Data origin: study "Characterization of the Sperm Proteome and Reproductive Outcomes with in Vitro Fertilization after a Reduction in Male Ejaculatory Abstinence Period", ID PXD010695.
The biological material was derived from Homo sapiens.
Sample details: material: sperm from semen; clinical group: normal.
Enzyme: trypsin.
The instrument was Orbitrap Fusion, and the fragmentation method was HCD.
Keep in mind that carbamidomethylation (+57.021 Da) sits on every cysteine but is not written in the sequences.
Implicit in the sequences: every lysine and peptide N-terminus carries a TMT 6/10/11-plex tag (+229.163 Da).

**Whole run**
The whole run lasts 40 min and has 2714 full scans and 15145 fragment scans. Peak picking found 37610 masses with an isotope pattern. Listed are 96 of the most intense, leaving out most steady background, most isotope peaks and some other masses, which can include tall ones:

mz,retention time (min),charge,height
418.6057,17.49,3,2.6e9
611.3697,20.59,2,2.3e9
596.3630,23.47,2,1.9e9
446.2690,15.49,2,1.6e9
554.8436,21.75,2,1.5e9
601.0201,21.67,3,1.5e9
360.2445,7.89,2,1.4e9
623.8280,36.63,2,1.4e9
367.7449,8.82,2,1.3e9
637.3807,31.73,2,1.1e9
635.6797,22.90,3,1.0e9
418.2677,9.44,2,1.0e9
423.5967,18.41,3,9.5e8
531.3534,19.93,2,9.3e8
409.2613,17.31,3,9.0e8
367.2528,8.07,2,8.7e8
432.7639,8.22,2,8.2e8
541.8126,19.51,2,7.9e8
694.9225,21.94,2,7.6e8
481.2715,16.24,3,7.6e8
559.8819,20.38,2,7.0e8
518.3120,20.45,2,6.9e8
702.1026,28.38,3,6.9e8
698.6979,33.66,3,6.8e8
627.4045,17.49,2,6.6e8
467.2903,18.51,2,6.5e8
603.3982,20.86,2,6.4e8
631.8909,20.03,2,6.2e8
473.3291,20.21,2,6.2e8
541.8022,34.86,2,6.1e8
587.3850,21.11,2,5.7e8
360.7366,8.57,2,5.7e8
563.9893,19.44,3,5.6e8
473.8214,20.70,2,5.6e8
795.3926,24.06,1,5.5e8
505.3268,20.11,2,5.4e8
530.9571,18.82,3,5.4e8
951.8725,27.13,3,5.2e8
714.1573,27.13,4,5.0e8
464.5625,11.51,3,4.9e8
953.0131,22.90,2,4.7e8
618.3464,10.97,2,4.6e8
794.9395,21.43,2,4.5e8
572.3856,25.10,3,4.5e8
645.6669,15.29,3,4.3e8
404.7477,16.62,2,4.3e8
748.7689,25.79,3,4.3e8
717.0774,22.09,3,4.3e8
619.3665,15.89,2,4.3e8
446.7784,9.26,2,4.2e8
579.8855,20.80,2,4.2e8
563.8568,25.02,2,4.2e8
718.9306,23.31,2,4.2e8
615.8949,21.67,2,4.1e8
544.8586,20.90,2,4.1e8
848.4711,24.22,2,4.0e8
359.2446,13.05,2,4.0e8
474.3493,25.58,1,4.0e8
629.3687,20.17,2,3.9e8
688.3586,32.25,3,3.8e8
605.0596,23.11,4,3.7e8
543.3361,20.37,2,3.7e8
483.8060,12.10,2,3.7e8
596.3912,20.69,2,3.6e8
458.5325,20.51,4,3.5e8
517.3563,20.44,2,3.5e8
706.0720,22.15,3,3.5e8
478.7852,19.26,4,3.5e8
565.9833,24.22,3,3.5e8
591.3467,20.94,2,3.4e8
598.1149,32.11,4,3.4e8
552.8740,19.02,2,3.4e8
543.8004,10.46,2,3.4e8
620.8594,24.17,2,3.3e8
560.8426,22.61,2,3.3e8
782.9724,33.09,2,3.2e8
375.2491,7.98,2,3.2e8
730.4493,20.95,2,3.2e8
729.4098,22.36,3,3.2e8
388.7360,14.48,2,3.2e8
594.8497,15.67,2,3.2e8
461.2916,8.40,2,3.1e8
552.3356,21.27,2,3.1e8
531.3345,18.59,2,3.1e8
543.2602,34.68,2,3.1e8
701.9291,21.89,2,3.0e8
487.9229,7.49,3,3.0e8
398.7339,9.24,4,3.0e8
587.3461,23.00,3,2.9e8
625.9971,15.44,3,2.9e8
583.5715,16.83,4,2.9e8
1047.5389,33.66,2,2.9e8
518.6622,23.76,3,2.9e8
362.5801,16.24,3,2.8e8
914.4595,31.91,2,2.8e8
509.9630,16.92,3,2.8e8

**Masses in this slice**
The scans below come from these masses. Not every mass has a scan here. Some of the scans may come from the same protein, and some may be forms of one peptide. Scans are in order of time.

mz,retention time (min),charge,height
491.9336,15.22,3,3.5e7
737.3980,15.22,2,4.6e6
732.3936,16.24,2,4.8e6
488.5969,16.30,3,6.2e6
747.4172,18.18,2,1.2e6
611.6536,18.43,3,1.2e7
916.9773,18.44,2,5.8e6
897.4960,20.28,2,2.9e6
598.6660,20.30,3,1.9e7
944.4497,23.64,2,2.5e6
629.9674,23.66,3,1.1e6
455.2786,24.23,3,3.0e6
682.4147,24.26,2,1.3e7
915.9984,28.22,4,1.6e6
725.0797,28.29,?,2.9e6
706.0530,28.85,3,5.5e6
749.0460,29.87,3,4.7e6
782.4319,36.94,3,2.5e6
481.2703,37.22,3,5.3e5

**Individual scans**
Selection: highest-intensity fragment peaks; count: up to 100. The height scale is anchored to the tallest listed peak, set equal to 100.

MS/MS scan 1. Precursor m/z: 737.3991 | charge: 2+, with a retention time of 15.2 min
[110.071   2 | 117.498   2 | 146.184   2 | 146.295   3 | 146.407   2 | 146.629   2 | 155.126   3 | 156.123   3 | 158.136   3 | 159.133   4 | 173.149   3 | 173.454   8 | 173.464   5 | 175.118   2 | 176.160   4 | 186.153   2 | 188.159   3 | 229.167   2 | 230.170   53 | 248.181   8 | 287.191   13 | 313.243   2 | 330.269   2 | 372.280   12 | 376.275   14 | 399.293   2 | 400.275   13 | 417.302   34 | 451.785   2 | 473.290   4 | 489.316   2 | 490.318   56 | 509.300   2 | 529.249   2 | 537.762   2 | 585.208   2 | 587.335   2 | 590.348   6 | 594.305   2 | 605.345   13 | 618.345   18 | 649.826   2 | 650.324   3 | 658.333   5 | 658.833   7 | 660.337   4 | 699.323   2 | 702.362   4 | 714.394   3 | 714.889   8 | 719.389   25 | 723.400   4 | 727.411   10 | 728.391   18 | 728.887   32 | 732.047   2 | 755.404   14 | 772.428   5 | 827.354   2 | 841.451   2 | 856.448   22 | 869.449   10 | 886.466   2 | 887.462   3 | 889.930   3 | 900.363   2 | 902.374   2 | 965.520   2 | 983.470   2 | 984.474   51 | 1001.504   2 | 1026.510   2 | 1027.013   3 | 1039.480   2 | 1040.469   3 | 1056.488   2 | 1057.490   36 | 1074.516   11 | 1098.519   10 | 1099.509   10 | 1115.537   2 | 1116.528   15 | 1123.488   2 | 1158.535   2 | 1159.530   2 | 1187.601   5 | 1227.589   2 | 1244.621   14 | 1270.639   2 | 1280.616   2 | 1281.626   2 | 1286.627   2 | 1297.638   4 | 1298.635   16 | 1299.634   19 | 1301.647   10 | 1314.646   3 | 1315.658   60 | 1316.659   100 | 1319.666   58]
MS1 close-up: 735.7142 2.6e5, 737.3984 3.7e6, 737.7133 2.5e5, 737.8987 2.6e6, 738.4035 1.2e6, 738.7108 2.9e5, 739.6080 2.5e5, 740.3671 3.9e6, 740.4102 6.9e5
Leading candidate: GIW[Dioxidation]HNDNK
Estimated probability: 90%
From: Creatine kinase B-type (CKB, P12277) (or a close relative)
Ions assigned: 110.071: H immonium; 230.170: cleaved tag; 287.191: b1; 372.280: a2; 376.275: y1; 400.275: b2; 473.290: y2-NH3; 490.318: y2; 529.249: y6-NH3 2+; 537.762: y6 2+; 585.208: int. W[Dioxidation]HND; 587.335: y3-H2O; 590.348: a3; 594.305: y7 2+; 605.345: y3; 618.345: b3; 702.362: y4-NH3; 719.389: y4; 727.411: a4; 728.391: prec-H2O 2+; 728.887: prec-NH3 2+; 755.404: b4; 841.451: a5; 856.448: y5; 869.449: b5; 984.474: b6; 1057.490: y6-NH3; 1074.516: y6; 1098.519: b7; 1187.601: y7

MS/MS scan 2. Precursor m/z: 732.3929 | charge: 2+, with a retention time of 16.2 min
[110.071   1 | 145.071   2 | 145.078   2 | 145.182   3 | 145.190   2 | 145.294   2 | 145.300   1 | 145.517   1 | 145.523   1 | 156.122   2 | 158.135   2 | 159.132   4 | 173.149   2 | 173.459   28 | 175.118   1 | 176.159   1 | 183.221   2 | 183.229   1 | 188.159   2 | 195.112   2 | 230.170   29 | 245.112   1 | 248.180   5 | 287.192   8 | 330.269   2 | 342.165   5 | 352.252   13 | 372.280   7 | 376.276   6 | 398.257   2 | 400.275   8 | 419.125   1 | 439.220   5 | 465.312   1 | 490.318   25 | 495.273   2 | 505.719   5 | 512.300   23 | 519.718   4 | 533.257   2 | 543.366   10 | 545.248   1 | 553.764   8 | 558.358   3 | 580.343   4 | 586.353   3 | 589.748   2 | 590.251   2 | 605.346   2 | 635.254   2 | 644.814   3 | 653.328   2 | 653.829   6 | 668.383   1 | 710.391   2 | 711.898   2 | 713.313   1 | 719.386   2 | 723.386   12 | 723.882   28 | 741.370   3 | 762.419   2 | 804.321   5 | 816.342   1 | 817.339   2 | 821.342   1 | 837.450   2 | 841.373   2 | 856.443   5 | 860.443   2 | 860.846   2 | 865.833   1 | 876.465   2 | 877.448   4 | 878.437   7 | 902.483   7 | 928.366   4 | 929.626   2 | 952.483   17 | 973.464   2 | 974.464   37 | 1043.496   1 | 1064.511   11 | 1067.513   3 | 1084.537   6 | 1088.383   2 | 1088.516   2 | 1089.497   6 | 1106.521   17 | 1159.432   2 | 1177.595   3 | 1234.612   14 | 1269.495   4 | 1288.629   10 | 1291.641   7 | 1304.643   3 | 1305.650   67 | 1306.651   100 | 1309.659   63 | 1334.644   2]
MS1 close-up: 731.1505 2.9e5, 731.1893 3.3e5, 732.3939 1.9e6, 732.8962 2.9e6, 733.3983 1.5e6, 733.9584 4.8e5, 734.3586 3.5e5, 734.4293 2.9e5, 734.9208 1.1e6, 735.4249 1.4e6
Relative to scan 1, the neutral mass is about 10.01 Da lighter. Recurring here: that scan's b1, b2, y1 and y2. Moved by the same mass: that scan's b6 to 974.464, b7 to 1088.516, y6 to 1064.511, y7 to 1177.595.
Leading candidate: GIWHNDNK and a sodium ion in place of a proton (+21.982 Da), position not fixed by the fragments
Estimated probability: 90%
From: Creatine kinase B-type (CKB, P12277) (or a close relative)
Ions assigned: 110.071: H immonium; 230.170: cleaved tag; 287.192: b1; 372.280: a2; 376.276: y1; 400.275: b2; 490.318: y2; 558.358: a3; 586.353: b3; 723.386: prec-H2O 2+; 723.882: prec-NH3 2+; 741.370: y4; 837.450: b5; 878.437: y5; 974.464: b6; 1064.511: y6; 1088.516: b7; 1177.595: y7

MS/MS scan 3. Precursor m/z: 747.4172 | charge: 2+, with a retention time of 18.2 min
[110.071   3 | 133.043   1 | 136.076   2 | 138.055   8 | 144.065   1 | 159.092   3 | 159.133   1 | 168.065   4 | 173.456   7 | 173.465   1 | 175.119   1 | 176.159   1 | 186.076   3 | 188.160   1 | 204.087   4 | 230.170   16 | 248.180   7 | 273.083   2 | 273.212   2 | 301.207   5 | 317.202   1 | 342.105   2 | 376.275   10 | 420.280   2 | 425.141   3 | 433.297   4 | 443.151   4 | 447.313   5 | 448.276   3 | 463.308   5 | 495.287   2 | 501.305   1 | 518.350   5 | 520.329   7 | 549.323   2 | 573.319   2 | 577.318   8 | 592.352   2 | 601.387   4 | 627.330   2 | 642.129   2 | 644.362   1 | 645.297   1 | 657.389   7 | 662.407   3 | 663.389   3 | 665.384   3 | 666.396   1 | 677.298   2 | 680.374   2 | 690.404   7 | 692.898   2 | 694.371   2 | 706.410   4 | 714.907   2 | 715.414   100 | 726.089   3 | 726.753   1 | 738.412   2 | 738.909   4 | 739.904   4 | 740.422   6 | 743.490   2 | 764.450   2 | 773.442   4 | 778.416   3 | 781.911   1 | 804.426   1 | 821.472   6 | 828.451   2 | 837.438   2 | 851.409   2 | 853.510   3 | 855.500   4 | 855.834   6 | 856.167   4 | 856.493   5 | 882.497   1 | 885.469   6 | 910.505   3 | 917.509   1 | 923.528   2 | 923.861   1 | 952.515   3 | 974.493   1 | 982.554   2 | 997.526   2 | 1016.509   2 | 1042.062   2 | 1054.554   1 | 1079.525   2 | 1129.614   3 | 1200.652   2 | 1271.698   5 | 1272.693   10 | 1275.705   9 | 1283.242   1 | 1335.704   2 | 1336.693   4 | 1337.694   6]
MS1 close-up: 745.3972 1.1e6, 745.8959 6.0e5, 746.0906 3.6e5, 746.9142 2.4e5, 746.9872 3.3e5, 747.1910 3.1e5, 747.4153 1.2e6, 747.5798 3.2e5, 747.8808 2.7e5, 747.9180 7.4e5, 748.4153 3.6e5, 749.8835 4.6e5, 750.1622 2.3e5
Leading candidate: AFELM[Oxidation]HSGK
Estimated probability: 99%
From: Alcohol dehydrogenase class-3 (ADH5, P11766)
Ions assigned: 110.071: H immonium; 230.170: cleaved tag; 273.212: a1; 301.207: b1; 376.275: y1; 420.280: a2; 433.297: y2; 448.276: b2; 520.329: y3; 549.323: a3; 577.318: b3; 657.389: y4; 662.407: a4; 690.404: b4; 715.414: prec-CH4SO 2+; 738.412: prec-H2O 2+; 738.909: prec-H2O 2+ isotope; 740.422: y5-CH4SO; 773.442: b5-CH4SO; 804.426: y5; 837.438: b5; 853.510: y6-CH4SO; 917.509: y6; 974.493: b6; 982.554: y7-CH4SO; 997.526: b7-CH4SO; 1054.554: b8-CH4SO; 1129.614: y8-CH4SO

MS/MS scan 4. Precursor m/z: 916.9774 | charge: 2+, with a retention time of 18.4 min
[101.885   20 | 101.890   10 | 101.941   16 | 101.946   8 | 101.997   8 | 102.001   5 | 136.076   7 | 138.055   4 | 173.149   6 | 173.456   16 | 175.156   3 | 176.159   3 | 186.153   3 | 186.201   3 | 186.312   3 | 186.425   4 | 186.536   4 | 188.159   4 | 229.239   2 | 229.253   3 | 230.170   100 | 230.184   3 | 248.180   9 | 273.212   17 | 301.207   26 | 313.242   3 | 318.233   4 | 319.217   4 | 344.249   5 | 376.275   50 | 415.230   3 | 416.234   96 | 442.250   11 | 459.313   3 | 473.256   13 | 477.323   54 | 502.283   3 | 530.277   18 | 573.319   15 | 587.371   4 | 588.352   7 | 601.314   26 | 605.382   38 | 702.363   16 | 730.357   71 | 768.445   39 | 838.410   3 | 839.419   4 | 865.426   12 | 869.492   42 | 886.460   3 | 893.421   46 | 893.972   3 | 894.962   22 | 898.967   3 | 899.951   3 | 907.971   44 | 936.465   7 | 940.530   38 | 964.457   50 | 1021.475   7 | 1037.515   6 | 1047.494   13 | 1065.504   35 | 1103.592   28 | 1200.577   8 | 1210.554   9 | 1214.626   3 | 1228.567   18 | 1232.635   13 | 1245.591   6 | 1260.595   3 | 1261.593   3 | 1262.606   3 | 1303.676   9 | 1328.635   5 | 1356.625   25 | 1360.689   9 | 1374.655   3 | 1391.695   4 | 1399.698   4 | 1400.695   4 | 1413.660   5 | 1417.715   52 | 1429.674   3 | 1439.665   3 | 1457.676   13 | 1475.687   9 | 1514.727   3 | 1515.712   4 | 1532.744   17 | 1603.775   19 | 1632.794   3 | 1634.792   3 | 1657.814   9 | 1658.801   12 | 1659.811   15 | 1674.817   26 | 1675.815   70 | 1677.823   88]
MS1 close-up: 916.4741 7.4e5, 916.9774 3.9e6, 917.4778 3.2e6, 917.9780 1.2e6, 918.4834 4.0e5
Leading candidate: ADGGAEYATYQTK
Estimated probability: 99%
From: Isoform B of Membrane cofactor protein (CD46, P15529-2) (or a close relative)
Ions assigned: 136.076: Y immonium; 230.170: cleaved tag; 273.212: a1; 301.207: b1; 376.275: y1; 416.234: b2; 459.313: y2-H2O; 473.256: b3; 477.323: y2; 502.283: a4; 530.277: b4; 573.319: a5; 587.371: y3-H2O; 588.352: y3-NH3; 601.314: b5; 605.382: y3; 702.363: a6; 730.357: b6; 768.445: y4; 865.426: a7; 869.492: y5; 893.421: b7; 907.971: prec-H2O 2+; 936.465: a8; 940.530: y6; 964.457: b8; 1037.515: a9; 1047.494: b9-H2O; 1065.504: b9; 1103.592: y7; 1200.577: a10; 1210.554: b10-H2O; 1214.626: y8-H2O; 1228.567: b10; 1232.635: y8; 1303.676: y9; 1328.635: a11; 1356.625: b11; 1360.689: y10; 1399.698: y11-H2O; 1400.695: y11-NH3; 1417.715: y11; 1429.674: a12; 1439.665: b12-H2O; 1457.676: b12; 1514.727: y12-H2O; 1515.712: y12-NH3; 1532.744: y12

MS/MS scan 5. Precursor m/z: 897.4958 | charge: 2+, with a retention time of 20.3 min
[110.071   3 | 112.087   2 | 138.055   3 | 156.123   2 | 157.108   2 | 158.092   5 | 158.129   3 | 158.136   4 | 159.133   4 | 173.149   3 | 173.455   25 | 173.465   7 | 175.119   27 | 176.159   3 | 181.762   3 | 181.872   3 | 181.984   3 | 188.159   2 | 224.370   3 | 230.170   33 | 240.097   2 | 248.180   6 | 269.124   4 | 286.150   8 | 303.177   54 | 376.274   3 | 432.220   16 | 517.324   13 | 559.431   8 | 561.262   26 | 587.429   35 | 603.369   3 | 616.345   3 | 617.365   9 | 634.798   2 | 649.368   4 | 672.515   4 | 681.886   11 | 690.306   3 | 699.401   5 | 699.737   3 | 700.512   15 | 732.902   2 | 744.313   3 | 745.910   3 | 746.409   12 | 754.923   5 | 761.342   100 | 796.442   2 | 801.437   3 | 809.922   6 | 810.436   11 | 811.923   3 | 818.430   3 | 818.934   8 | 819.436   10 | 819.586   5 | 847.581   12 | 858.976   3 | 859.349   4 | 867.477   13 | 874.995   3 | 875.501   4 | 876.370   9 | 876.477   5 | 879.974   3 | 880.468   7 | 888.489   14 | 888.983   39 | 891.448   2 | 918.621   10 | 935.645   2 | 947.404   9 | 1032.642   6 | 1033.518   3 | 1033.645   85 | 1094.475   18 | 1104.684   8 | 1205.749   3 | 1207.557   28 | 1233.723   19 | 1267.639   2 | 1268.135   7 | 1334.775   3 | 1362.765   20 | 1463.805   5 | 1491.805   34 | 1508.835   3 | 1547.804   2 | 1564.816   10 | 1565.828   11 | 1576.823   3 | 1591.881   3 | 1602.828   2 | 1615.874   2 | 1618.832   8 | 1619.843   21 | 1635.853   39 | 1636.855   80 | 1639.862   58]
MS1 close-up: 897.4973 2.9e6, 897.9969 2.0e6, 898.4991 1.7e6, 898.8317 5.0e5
Leading candidate: KLFADAEEEQR
Estimated probability: 99%
From: Vesicle-fusing ATPase (NSF, P46459)
Ions assigned: 112.087: R-NH3 immonium; 157.108: y1-H2O; 158.092: y1-NH3; 175.119: y1; 230.170: cleaved tag; 286.150: y2-NH3; 303.177: y2; 432.220: y3; 517.324: b5 2+; 559.431: a1; 561.262: y4; 587.429: b1; 617.365: b7 2+; 672.515: a2; 681.886: b8 2+; 690.306: y5; 700.512: b2; 744.313: y6-NH3; 746.409: b9 2+; 761.342: y6; 801.437: b10-H2O 2+; 810.436: b10 2+; 819.586: a3; 847.581: b3; 859.349: y7-NH3; 876.370: y7; 888.489: prec-H2O 2+; 888.983: prec-NH3 2+; 918.621: b4; 947.404: y8; 1033.645: b5; 1094.475: y9; 1104.684: b6; 1207.557: y10; 1233.723: b7; 1334.775: a8; 1362.765: b8; 1463.805: a9; 1491.805: b9; 1602.828: b10-NH3

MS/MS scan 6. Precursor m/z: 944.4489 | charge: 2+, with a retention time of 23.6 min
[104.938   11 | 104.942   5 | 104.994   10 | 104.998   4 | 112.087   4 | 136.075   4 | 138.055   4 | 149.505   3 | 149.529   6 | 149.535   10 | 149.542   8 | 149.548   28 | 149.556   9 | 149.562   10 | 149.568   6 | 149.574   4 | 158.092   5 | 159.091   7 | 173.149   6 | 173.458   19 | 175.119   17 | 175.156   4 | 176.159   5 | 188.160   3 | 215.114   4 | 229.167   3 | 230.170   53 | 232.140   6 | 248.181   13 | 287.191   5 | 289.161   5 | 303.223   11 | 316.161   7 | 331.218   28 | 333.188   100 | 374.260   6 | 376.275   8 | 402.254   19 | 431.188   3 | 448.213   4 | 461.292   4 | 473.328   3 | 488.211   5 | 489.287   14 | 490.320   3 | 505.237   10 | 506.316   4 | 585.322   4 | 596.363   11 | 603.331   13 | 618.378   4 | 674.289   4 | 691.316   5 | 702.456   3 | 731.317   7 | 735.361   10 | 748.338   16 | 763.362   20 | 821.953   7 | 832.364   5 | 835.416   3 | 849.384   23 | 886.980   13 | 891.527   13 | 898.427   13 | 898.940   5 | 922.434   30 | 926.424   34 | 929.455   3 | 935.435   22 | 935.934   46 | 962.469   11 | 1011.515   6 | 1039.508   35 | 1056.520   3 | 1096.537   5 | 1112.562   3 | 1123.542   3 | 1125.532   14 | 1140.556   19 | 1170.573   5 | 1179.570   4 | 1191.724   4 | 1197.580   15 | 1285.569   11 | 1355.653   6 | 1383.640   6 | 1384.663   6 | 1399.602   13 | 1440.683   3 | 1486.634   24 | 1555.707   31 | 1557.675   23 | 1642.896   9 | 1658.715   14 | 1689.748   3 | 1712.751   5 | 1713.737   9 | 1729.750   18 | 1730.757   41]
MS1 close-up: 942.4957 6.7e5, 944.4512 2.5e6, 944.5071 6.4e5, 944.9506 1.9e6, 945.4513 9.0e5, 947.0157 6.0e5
Leading candidate: TASNCYITGWGDTGR
Estimated probability: 99%
From: Neurotrypsin (PRSS12, P56730)
Ions assigned: 112.087: R-NH3 immonium; 136.075: Y immonium; 158.092: y1-NH3; 159.091: W immonium; 175.119: y1; 215.114: y2-NH3; 230.170: cleaved tag; 232.140: y2; 303.223: a1; 316.161: y3-NH3; 331.218: b1; 333.188: y3; 374.260: a2; 402.254: b2; 431.188: y4-NH3; 448.213: y4; 461.292: a3; 488.211: y5-NH3; 489.287: b3; 505.237: y5; 585.322: b4-H2O; 603.331: b4; 674.289: y6-NH3; 691.316: y6; 731.317: y7-NH3; 735.361: a5; 748.338: y7; 763.362: b5; 832.364: y8-NH3; 849.384: y8; 898.427: a6; 926.424: b6; 935.435: prec-H2O 2+; 935.934: prec-NH3 2+; 962.469: y9; 1011.515: a7; 1039.508: b7; 1112.562: a8; 1125.532: y10; 1140.556: b8; 1179.570: b9-H2O; 1197.580: b9; 1285.569: y11; 1399.602: y12; 1440.683: b11; 1486.634: y13; 1555.707: b12; 1557.675: y14

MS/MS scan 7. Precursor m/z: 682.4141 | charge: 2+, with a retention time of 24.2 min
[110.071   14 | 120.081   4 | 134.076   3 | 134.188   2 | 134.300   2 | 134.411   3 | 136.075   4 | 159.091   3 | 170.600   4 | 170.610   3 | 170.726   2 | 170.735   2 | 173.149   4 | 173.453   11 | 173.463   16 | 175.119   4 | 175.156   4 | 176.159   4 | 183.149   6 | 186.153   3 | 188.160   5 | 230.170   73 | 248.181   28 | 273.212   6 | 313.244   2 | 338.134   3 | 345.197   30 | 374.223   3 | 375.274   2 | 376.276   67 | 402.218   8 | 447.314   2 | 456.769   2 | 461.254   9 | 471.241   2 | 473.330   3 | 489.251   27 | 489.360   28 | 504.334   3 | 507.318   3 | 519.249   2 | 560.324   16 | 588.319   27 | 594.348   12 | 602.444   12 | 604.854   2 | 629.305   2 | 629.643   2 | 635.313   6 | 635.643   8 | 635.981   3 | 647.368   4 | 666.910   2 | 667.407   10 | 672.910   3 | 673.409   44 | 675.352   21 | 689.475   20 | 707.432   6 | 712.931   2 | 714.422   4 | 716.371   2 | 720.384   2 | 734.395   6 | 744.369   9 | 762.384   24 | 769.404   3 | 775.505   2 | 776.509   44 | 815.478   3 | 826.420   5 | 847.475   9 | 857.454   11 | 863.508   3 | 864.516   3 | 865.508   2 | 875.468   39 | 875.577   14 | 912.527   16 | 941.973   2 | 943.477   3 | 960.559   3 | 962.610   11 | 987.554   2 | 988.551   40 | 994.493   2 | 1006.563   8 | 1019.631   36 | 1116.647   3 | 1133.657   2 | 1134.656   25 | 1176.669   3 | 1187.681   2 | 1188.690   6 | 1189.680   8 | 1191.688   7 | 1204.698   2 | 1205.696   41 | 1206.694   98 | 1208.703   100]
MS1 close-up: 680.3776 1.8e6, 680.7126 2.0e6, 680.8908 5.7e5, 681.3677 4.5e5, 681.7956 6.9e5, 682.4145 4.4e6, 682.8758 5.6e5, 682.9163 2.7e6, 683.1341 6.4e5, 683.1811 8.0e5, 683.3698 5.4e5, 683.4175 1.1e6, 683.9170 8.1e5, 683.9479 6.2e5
Leading candidate: DGSVSSLLK
Estimated probability: 99%
From: Ubiquitin thioesterase OTUB2 (OTUB2, Q96DC9)
Ions assigned: 230.170: cleaved tag; 345.197: b1; 374.223: a2; 376.276: y1; 402.218: b2; 461.254: a3; 471.241: b3-H2O; 489.251: b3; 489.360: y2; 560.324: a4; 588.319: b4; 602.444: y3; 673.409: prec-H2O 2+; 675.352: b5; 689.475: y4; 744.369: b6-H2O; 762.384: b6; 776.509: y5; 847.475: a7; 857.454: b7-H2O; 875.468: b7; 875.577: y6; 960.559: a8; 962.610: y7; 988.551: b8; 1019.631: y8

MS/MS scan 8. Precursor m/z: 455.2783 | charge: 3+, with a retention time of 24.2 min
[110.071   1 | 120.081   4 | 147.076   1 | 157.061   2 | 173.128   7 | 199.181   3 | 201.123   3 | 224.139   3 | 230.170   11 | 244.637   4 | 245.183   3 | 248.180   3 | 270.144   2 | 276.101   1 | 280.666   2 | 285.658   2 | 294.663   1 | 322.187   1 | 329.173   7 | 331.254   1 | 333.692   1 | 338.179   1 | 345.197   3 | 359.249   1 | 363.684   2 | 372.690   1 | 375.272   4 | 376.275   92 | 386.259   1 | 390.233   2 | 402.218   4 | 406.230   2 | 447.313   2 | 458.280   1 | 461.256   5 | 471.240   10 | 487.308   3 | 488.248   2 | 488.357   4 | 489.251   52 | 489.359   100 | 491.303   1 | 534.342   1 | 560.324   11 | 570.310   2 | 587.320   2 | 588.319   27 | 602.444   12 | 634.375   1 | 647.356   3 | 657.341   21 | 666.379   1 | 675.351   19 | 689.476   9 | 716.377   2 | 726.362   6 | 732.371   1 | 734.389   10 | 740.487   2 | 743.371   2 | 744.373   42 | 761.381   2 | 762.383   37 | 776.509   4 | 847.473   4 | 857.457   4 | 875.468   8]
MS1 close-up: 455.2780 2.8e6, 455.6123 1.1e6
Same neutral mass as scan 7, at another charge and at about the same time. Recurring here: scan 7's b5, b6, b7, y1, y2, y3, y4 and y5.
Leading candidate: DGSVSSLLK
Estimated probability: 99%
From: Ubiquitin thioesterase OTUB2 (OTUB2, Q96DC9)
Ions assigned: 173.128: int. SL-CO; 201.123: int. SL; 230.170: cleaved tag; 245.183: y2 2+; 345.197: b1; 359.249: y1-NH3; 376.275: y1; 402.218: b2; 461.256: a3; 471.240: b3-H2O; 489.251: b3; 489.359: y2; 560.324: a4; 570.310: b4-H2O; 588.319: b4; 602.444: y3; 647.356: a5; 657.341: b5-H2O; 675.351: b5; 689.476: y4; 734.389: a6; 744.373: b6-H2O; 762.383: b6; 776.509: y5; 847.473: a7; 857.457: b7-H2O; 875.468: b7

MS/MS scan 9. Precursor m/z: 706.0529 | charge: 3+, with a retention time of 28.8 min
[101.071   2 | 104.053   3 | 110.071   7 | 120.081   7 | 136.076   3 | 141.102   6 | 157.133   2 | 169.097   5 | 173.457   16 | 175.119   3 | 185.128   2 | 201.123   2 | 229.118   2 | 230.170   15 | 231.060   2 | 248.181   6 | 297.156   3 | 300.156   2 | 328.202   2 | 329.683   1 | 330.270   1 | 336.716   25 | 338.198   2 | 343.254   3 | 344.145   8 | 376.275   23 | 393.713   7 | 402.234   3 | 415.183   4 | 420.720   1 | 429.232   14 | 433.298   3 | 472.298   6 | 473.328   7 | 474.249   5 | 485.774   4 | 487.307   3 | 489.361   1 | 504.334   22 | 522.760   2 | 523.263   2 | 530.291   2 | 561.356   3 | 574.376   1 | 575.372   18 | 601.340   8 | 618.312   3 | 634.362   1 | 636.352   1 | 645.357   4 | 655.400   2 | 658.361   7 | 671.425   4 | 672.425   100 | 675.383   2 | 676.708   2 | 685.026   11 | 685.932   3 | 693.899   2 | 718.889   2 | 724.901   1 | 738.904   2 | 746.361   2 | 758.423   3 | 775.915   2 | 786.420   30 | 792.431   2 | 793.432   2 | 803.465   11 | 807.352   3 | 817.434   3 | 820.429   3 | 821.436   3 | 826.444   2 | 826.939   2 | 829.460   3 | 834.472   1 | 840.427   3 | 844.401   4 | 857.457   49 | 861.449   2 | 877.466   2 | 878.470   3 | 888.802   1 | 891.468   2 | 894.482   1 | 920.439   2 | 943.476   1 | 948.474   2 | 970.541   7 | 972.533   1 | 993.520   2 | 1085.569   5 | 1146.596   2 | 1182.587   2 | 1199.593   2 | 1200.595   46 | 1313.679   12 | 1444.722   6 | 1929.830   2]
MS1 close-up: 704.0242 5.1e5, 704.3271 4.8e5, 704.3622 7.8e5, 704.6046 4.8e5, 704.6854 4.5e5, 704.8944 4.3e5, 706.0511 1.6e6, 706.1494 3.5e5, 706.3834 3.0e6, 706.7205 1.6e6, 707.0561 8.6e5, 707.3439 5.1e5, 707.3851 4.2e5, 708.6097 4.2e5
Leading candidate: LEQ[Deamidated]GQAIDDLMPAQK
Estimated probability: 99%
From: Creatine kinase B-type (CKB, P12277)
Ions assigned: 101.071: Q immonium; 104.053: M immonium; 141.102: int. PA-CO; 157.133: int. AI-CO; 169.097: int. PA; 185.128: int. AI; 201.123: int. ID-CO; 229.118: int. ID; 230.170: cleaved tag; 231.060: int. DD; 297.156: int. PAQ; 300.156: int. AID; 328.202: y4-NH3 2+; 336.716: y4 2+; 343.254: b1; 344.145: int. IDD; 376.275: y1; 402.234: y5 2+; 415.183: int. AIDD; 472.298: b2; 487.307: y2-NH3; 504.334: y2; 575.372: y3; 601.340: b3; 655.400: y4-NH3; 658.361: b4; 672.425: y4; 758.423: a5; 786.420: b5; 803.465: y5; 829.460: a6; 840.427: b6-NH3; 857.457: b6; 970.541: b7; 1085.569: b8; 1146.596: y8; 1182.587: b9-H2O; 1200.595: b9; 1313.679: b10; 1444.722: b11

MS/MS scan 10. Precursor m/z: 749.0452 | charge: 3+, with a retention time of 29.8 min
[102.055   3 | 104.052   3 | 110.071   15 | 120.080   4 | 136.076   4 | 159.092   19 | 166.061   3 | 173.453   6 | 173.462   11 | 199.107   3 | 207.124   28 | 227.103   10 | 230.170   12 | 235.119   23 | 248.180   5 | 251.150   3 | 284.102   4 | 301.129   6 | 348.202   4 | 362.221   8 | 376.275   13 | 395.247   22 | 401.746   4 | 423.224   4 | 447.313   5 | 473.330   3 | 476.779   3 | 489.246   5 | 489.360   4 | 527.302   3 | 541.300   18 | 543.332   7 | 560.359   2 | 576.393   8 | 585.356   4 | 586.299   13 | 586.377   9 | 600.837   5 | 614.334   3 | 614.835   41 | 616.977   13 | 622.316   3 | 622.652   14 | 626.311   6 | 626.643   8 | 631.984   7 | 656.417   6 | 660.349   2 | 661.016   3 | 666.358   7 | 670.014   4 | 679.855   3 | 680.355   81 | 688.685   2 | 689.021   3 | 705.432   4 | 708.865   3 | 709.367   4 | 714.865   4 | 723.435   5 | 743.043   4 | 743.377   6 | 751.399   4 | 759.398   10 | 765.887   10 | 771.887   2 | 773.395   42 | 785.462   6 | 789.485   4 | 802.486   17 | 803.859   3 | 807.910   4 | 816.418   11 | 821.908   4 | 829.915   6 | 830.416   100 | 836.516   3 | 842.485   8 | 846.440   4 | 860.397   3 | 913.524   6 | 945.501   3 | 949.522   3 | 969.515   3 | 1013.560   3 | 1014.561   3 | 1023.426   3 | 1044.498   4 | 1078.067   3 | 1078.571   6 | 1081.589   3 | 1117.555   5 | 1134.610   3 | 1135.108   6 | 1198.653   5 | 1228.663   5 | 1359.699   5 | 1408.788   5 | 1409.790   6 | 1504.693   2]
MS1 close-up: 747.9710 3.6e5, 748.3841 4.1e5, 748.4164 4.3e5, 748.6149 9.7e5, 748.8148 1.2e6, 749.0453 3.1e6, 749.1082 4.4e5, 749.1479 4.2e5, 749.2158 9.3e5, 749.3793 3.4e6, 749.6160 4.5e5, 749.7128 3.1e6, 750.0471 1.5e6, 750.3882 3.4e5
Leading candidate: SKDYEFMWNPHLGY
Estimated probability: 99%
From: Creatine kinase B-type (CKB, P12277)
Ions assigned: 102.055: E immonium; 104.052: M immonium; 110.071: H immonium; 120.080: F immonium; 136.076: Y immonium; 159.092: W immonium; 207.124: int. PH-CO; 230.170: cleaved tag; 235.119: int. PH; 251.150: int. HL; 301.129: int. WN; 348.202: int. PHL; 395.247: b3 2+; 476.779: b4 2+; 489.246: y4; 541.300: b5 2+; 586.299: y5; 614.835: b6 2+; 680.355: b7 2+; 743.043: prec-H2O 3+; 743.377: prec-H2O 3+ isotope; 773.395: b8 2+; 789.485: b3; 821.908: b9-NH3 2+; 830.416: b9 2+; 1081.589: b5; 1228.663: b6; 1359.699: b7

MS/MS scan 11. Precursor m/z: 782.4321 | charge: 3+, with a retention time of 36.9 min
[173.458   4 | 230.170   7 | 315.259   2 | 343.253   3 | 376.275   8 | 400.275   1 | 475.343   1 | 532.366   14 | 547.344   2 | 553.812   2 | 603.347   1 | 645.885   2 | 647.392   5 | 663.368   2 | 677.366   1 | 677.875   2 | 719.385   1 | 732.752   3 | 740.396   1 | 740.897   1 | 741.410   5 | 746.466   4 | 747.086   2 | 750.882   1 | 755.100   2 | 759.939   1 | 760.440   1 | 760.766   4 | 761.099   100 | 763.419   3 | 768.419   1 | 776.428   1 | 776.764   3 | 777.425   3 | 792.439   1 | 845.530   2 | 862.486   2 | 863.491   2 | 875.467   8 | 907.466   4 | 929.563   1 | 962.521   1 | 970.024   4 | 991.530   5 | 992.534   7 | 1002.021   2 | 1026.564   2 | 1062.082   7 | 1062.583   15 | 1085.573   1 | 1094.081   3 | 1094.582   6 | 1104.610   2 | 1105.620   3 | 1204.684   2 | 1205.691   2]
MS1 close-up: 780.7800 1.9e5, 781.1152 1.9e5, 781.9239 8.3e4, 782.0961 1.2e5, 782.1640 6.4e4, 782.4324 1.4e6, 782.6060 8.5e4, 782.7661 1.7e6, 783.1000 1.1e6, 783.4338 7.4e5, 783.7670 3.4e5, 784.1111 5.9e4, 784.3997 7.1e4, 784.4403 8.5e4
Leading candidate: unidentified

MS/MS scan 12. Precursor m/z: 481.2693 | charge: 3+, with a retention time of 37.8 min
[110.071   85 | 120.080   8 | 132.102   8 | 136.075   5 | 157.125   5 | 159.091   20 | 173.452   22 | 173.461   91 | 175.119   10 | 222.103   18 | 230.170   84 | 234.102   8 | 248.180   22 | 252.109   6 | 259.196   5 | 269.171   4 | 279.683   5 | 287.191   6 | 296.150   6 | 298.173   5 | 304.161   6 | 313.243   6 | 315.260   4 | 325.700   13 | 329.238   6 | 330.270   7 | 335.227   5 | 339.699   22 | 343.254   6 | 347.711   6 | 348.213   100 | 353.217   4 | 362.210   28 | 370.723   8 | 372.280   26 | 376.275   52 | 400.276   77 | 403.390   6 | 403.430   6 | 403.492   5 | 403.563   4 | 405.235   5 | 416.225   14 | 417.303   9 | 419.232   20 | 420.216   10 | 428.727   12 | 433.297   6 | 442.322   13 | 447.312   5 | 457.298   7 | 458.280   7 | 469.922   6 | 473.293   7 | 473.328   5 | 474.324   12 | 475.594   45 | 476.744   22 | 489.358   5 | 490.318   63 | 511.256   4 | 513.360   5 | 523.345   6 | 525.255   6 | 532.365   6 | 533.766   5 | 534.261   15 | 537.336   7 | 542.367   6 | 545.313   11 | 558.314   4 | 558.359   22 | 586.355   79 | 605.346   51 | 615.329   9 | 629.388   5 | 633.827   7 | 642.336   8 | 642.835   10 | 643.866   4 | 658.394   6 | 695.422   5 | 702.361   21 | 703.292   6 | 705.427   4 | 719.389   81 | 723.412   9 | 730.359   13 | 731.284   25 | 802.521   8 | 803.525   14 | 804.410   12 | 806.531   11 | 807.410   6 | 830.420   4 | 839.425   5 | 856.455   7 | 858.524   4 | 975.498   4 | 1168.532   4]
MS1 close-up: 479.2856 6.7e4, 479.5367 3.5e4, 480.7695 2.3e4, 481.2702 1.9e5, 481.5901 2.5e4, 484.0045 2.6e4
Against scan 2, the neutral mass is about 21.99 Da lighter. The peaks in common include that scan's b1, b2, b3, y1 and y2. Shifted by that mass: that scan's y4 to 719.389.
Leading candidate: GIWHNDNK
Estimated probability: 99%
From: Creatine kinase B-type (CKB, P12277) (or a close relative)
Ions assigned: 110.071: H immonium; 159.091: W immonium; 230.170: cleaved tag; 252.109: int. HN; 259.196: a1; 287.191: b1; 362.210: b4 2+; 372.280: a2; 376.275: y1; 400.276: b2; 419.232: b5 2+; 420.216: y5-NH3 2+; 428.727: y5 2+; 473.293: y2-NH3; 475.594: prec-NH3 3+; 476.744: b6 2+; 490.318: y2; 525.255: b7-NH3 2+; 533.766: b7 2+; 558.359: a3; 586.355: b3; 605.346: y3; 695.422: a4; 702.361: y4-NH3; 719.389: y4; 723.412: b4; 839.425: y5-NH3

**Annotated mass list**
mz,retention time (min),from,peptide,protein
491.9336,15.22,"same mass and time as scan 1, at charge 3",GIW[Dioxidation]HNDNK,CKB (or a close relative)
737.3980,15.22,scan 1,GIW[Dioxidation]HNDNK,CKB (or a close relative)
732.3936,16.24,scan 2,GIWHNDNK + a sodium ion in place of a proton (+21.982 Da) (site open),CKB (or a close relative)
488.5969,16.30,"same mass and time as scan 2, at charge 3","GIWHNDNK plus a sodium ion in place of a proton (+21.982 Da), site not determined",CKB (or a close relative)
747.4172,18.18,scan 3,AFELM[Oxidation]HSGK,ADH5
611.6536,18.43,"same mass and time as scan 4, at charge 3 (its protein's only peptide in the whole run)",ADGGAEYATYQTK,CD46 (or a close relative) (rests on one peptide)
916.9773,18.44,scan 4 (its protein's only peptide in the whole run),ADGGAEYATYQTK,CD46 (or a close relative) (rests on one peptide)
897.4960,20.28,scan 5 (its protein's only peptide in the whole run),KLFADAEEEQR,NSF (rests on one peptide)
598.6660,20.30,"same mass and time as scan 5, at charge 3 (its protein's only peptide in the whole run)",KLFADAEEEQR,NSF (rests on one peptide)
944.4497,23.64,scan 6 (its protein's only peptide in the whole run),TASNCYITGWGDTGR,PRSS12 (rests on one peptide)
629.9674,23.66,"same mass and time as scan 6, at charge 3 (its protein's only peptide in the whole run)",TASNCYITGWGDTGR,PRSS12 (rests on one peptide)
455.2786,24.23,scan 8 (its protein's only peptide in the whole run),DGSVSSLLK,OTUB2 (rests on one peptide)
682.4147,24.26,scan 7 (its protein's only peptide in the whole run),DGSVSSLLK,OTUB2 (rests on one peptide)
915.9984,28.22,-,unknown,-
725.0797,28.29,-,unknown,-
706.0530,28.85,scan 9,LEQ[Deamidated]GQAIDDLMPAQK,CKB
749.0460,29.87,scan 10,SKDYEFMWNPHLGY,CKB
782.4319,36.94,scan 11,unknown,-
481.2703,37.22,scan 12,GIWHNDNK,CKB (or a close relative)

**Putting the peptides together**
- Scans 1, 2, 9, 10 and 12: 3 peptides of Creatine kinase B-type (CKB, P12277). These scans cover residues 216-223, 266-279 and 367-381 of its 381 residues. 1 of the peptides could also come from a close relative.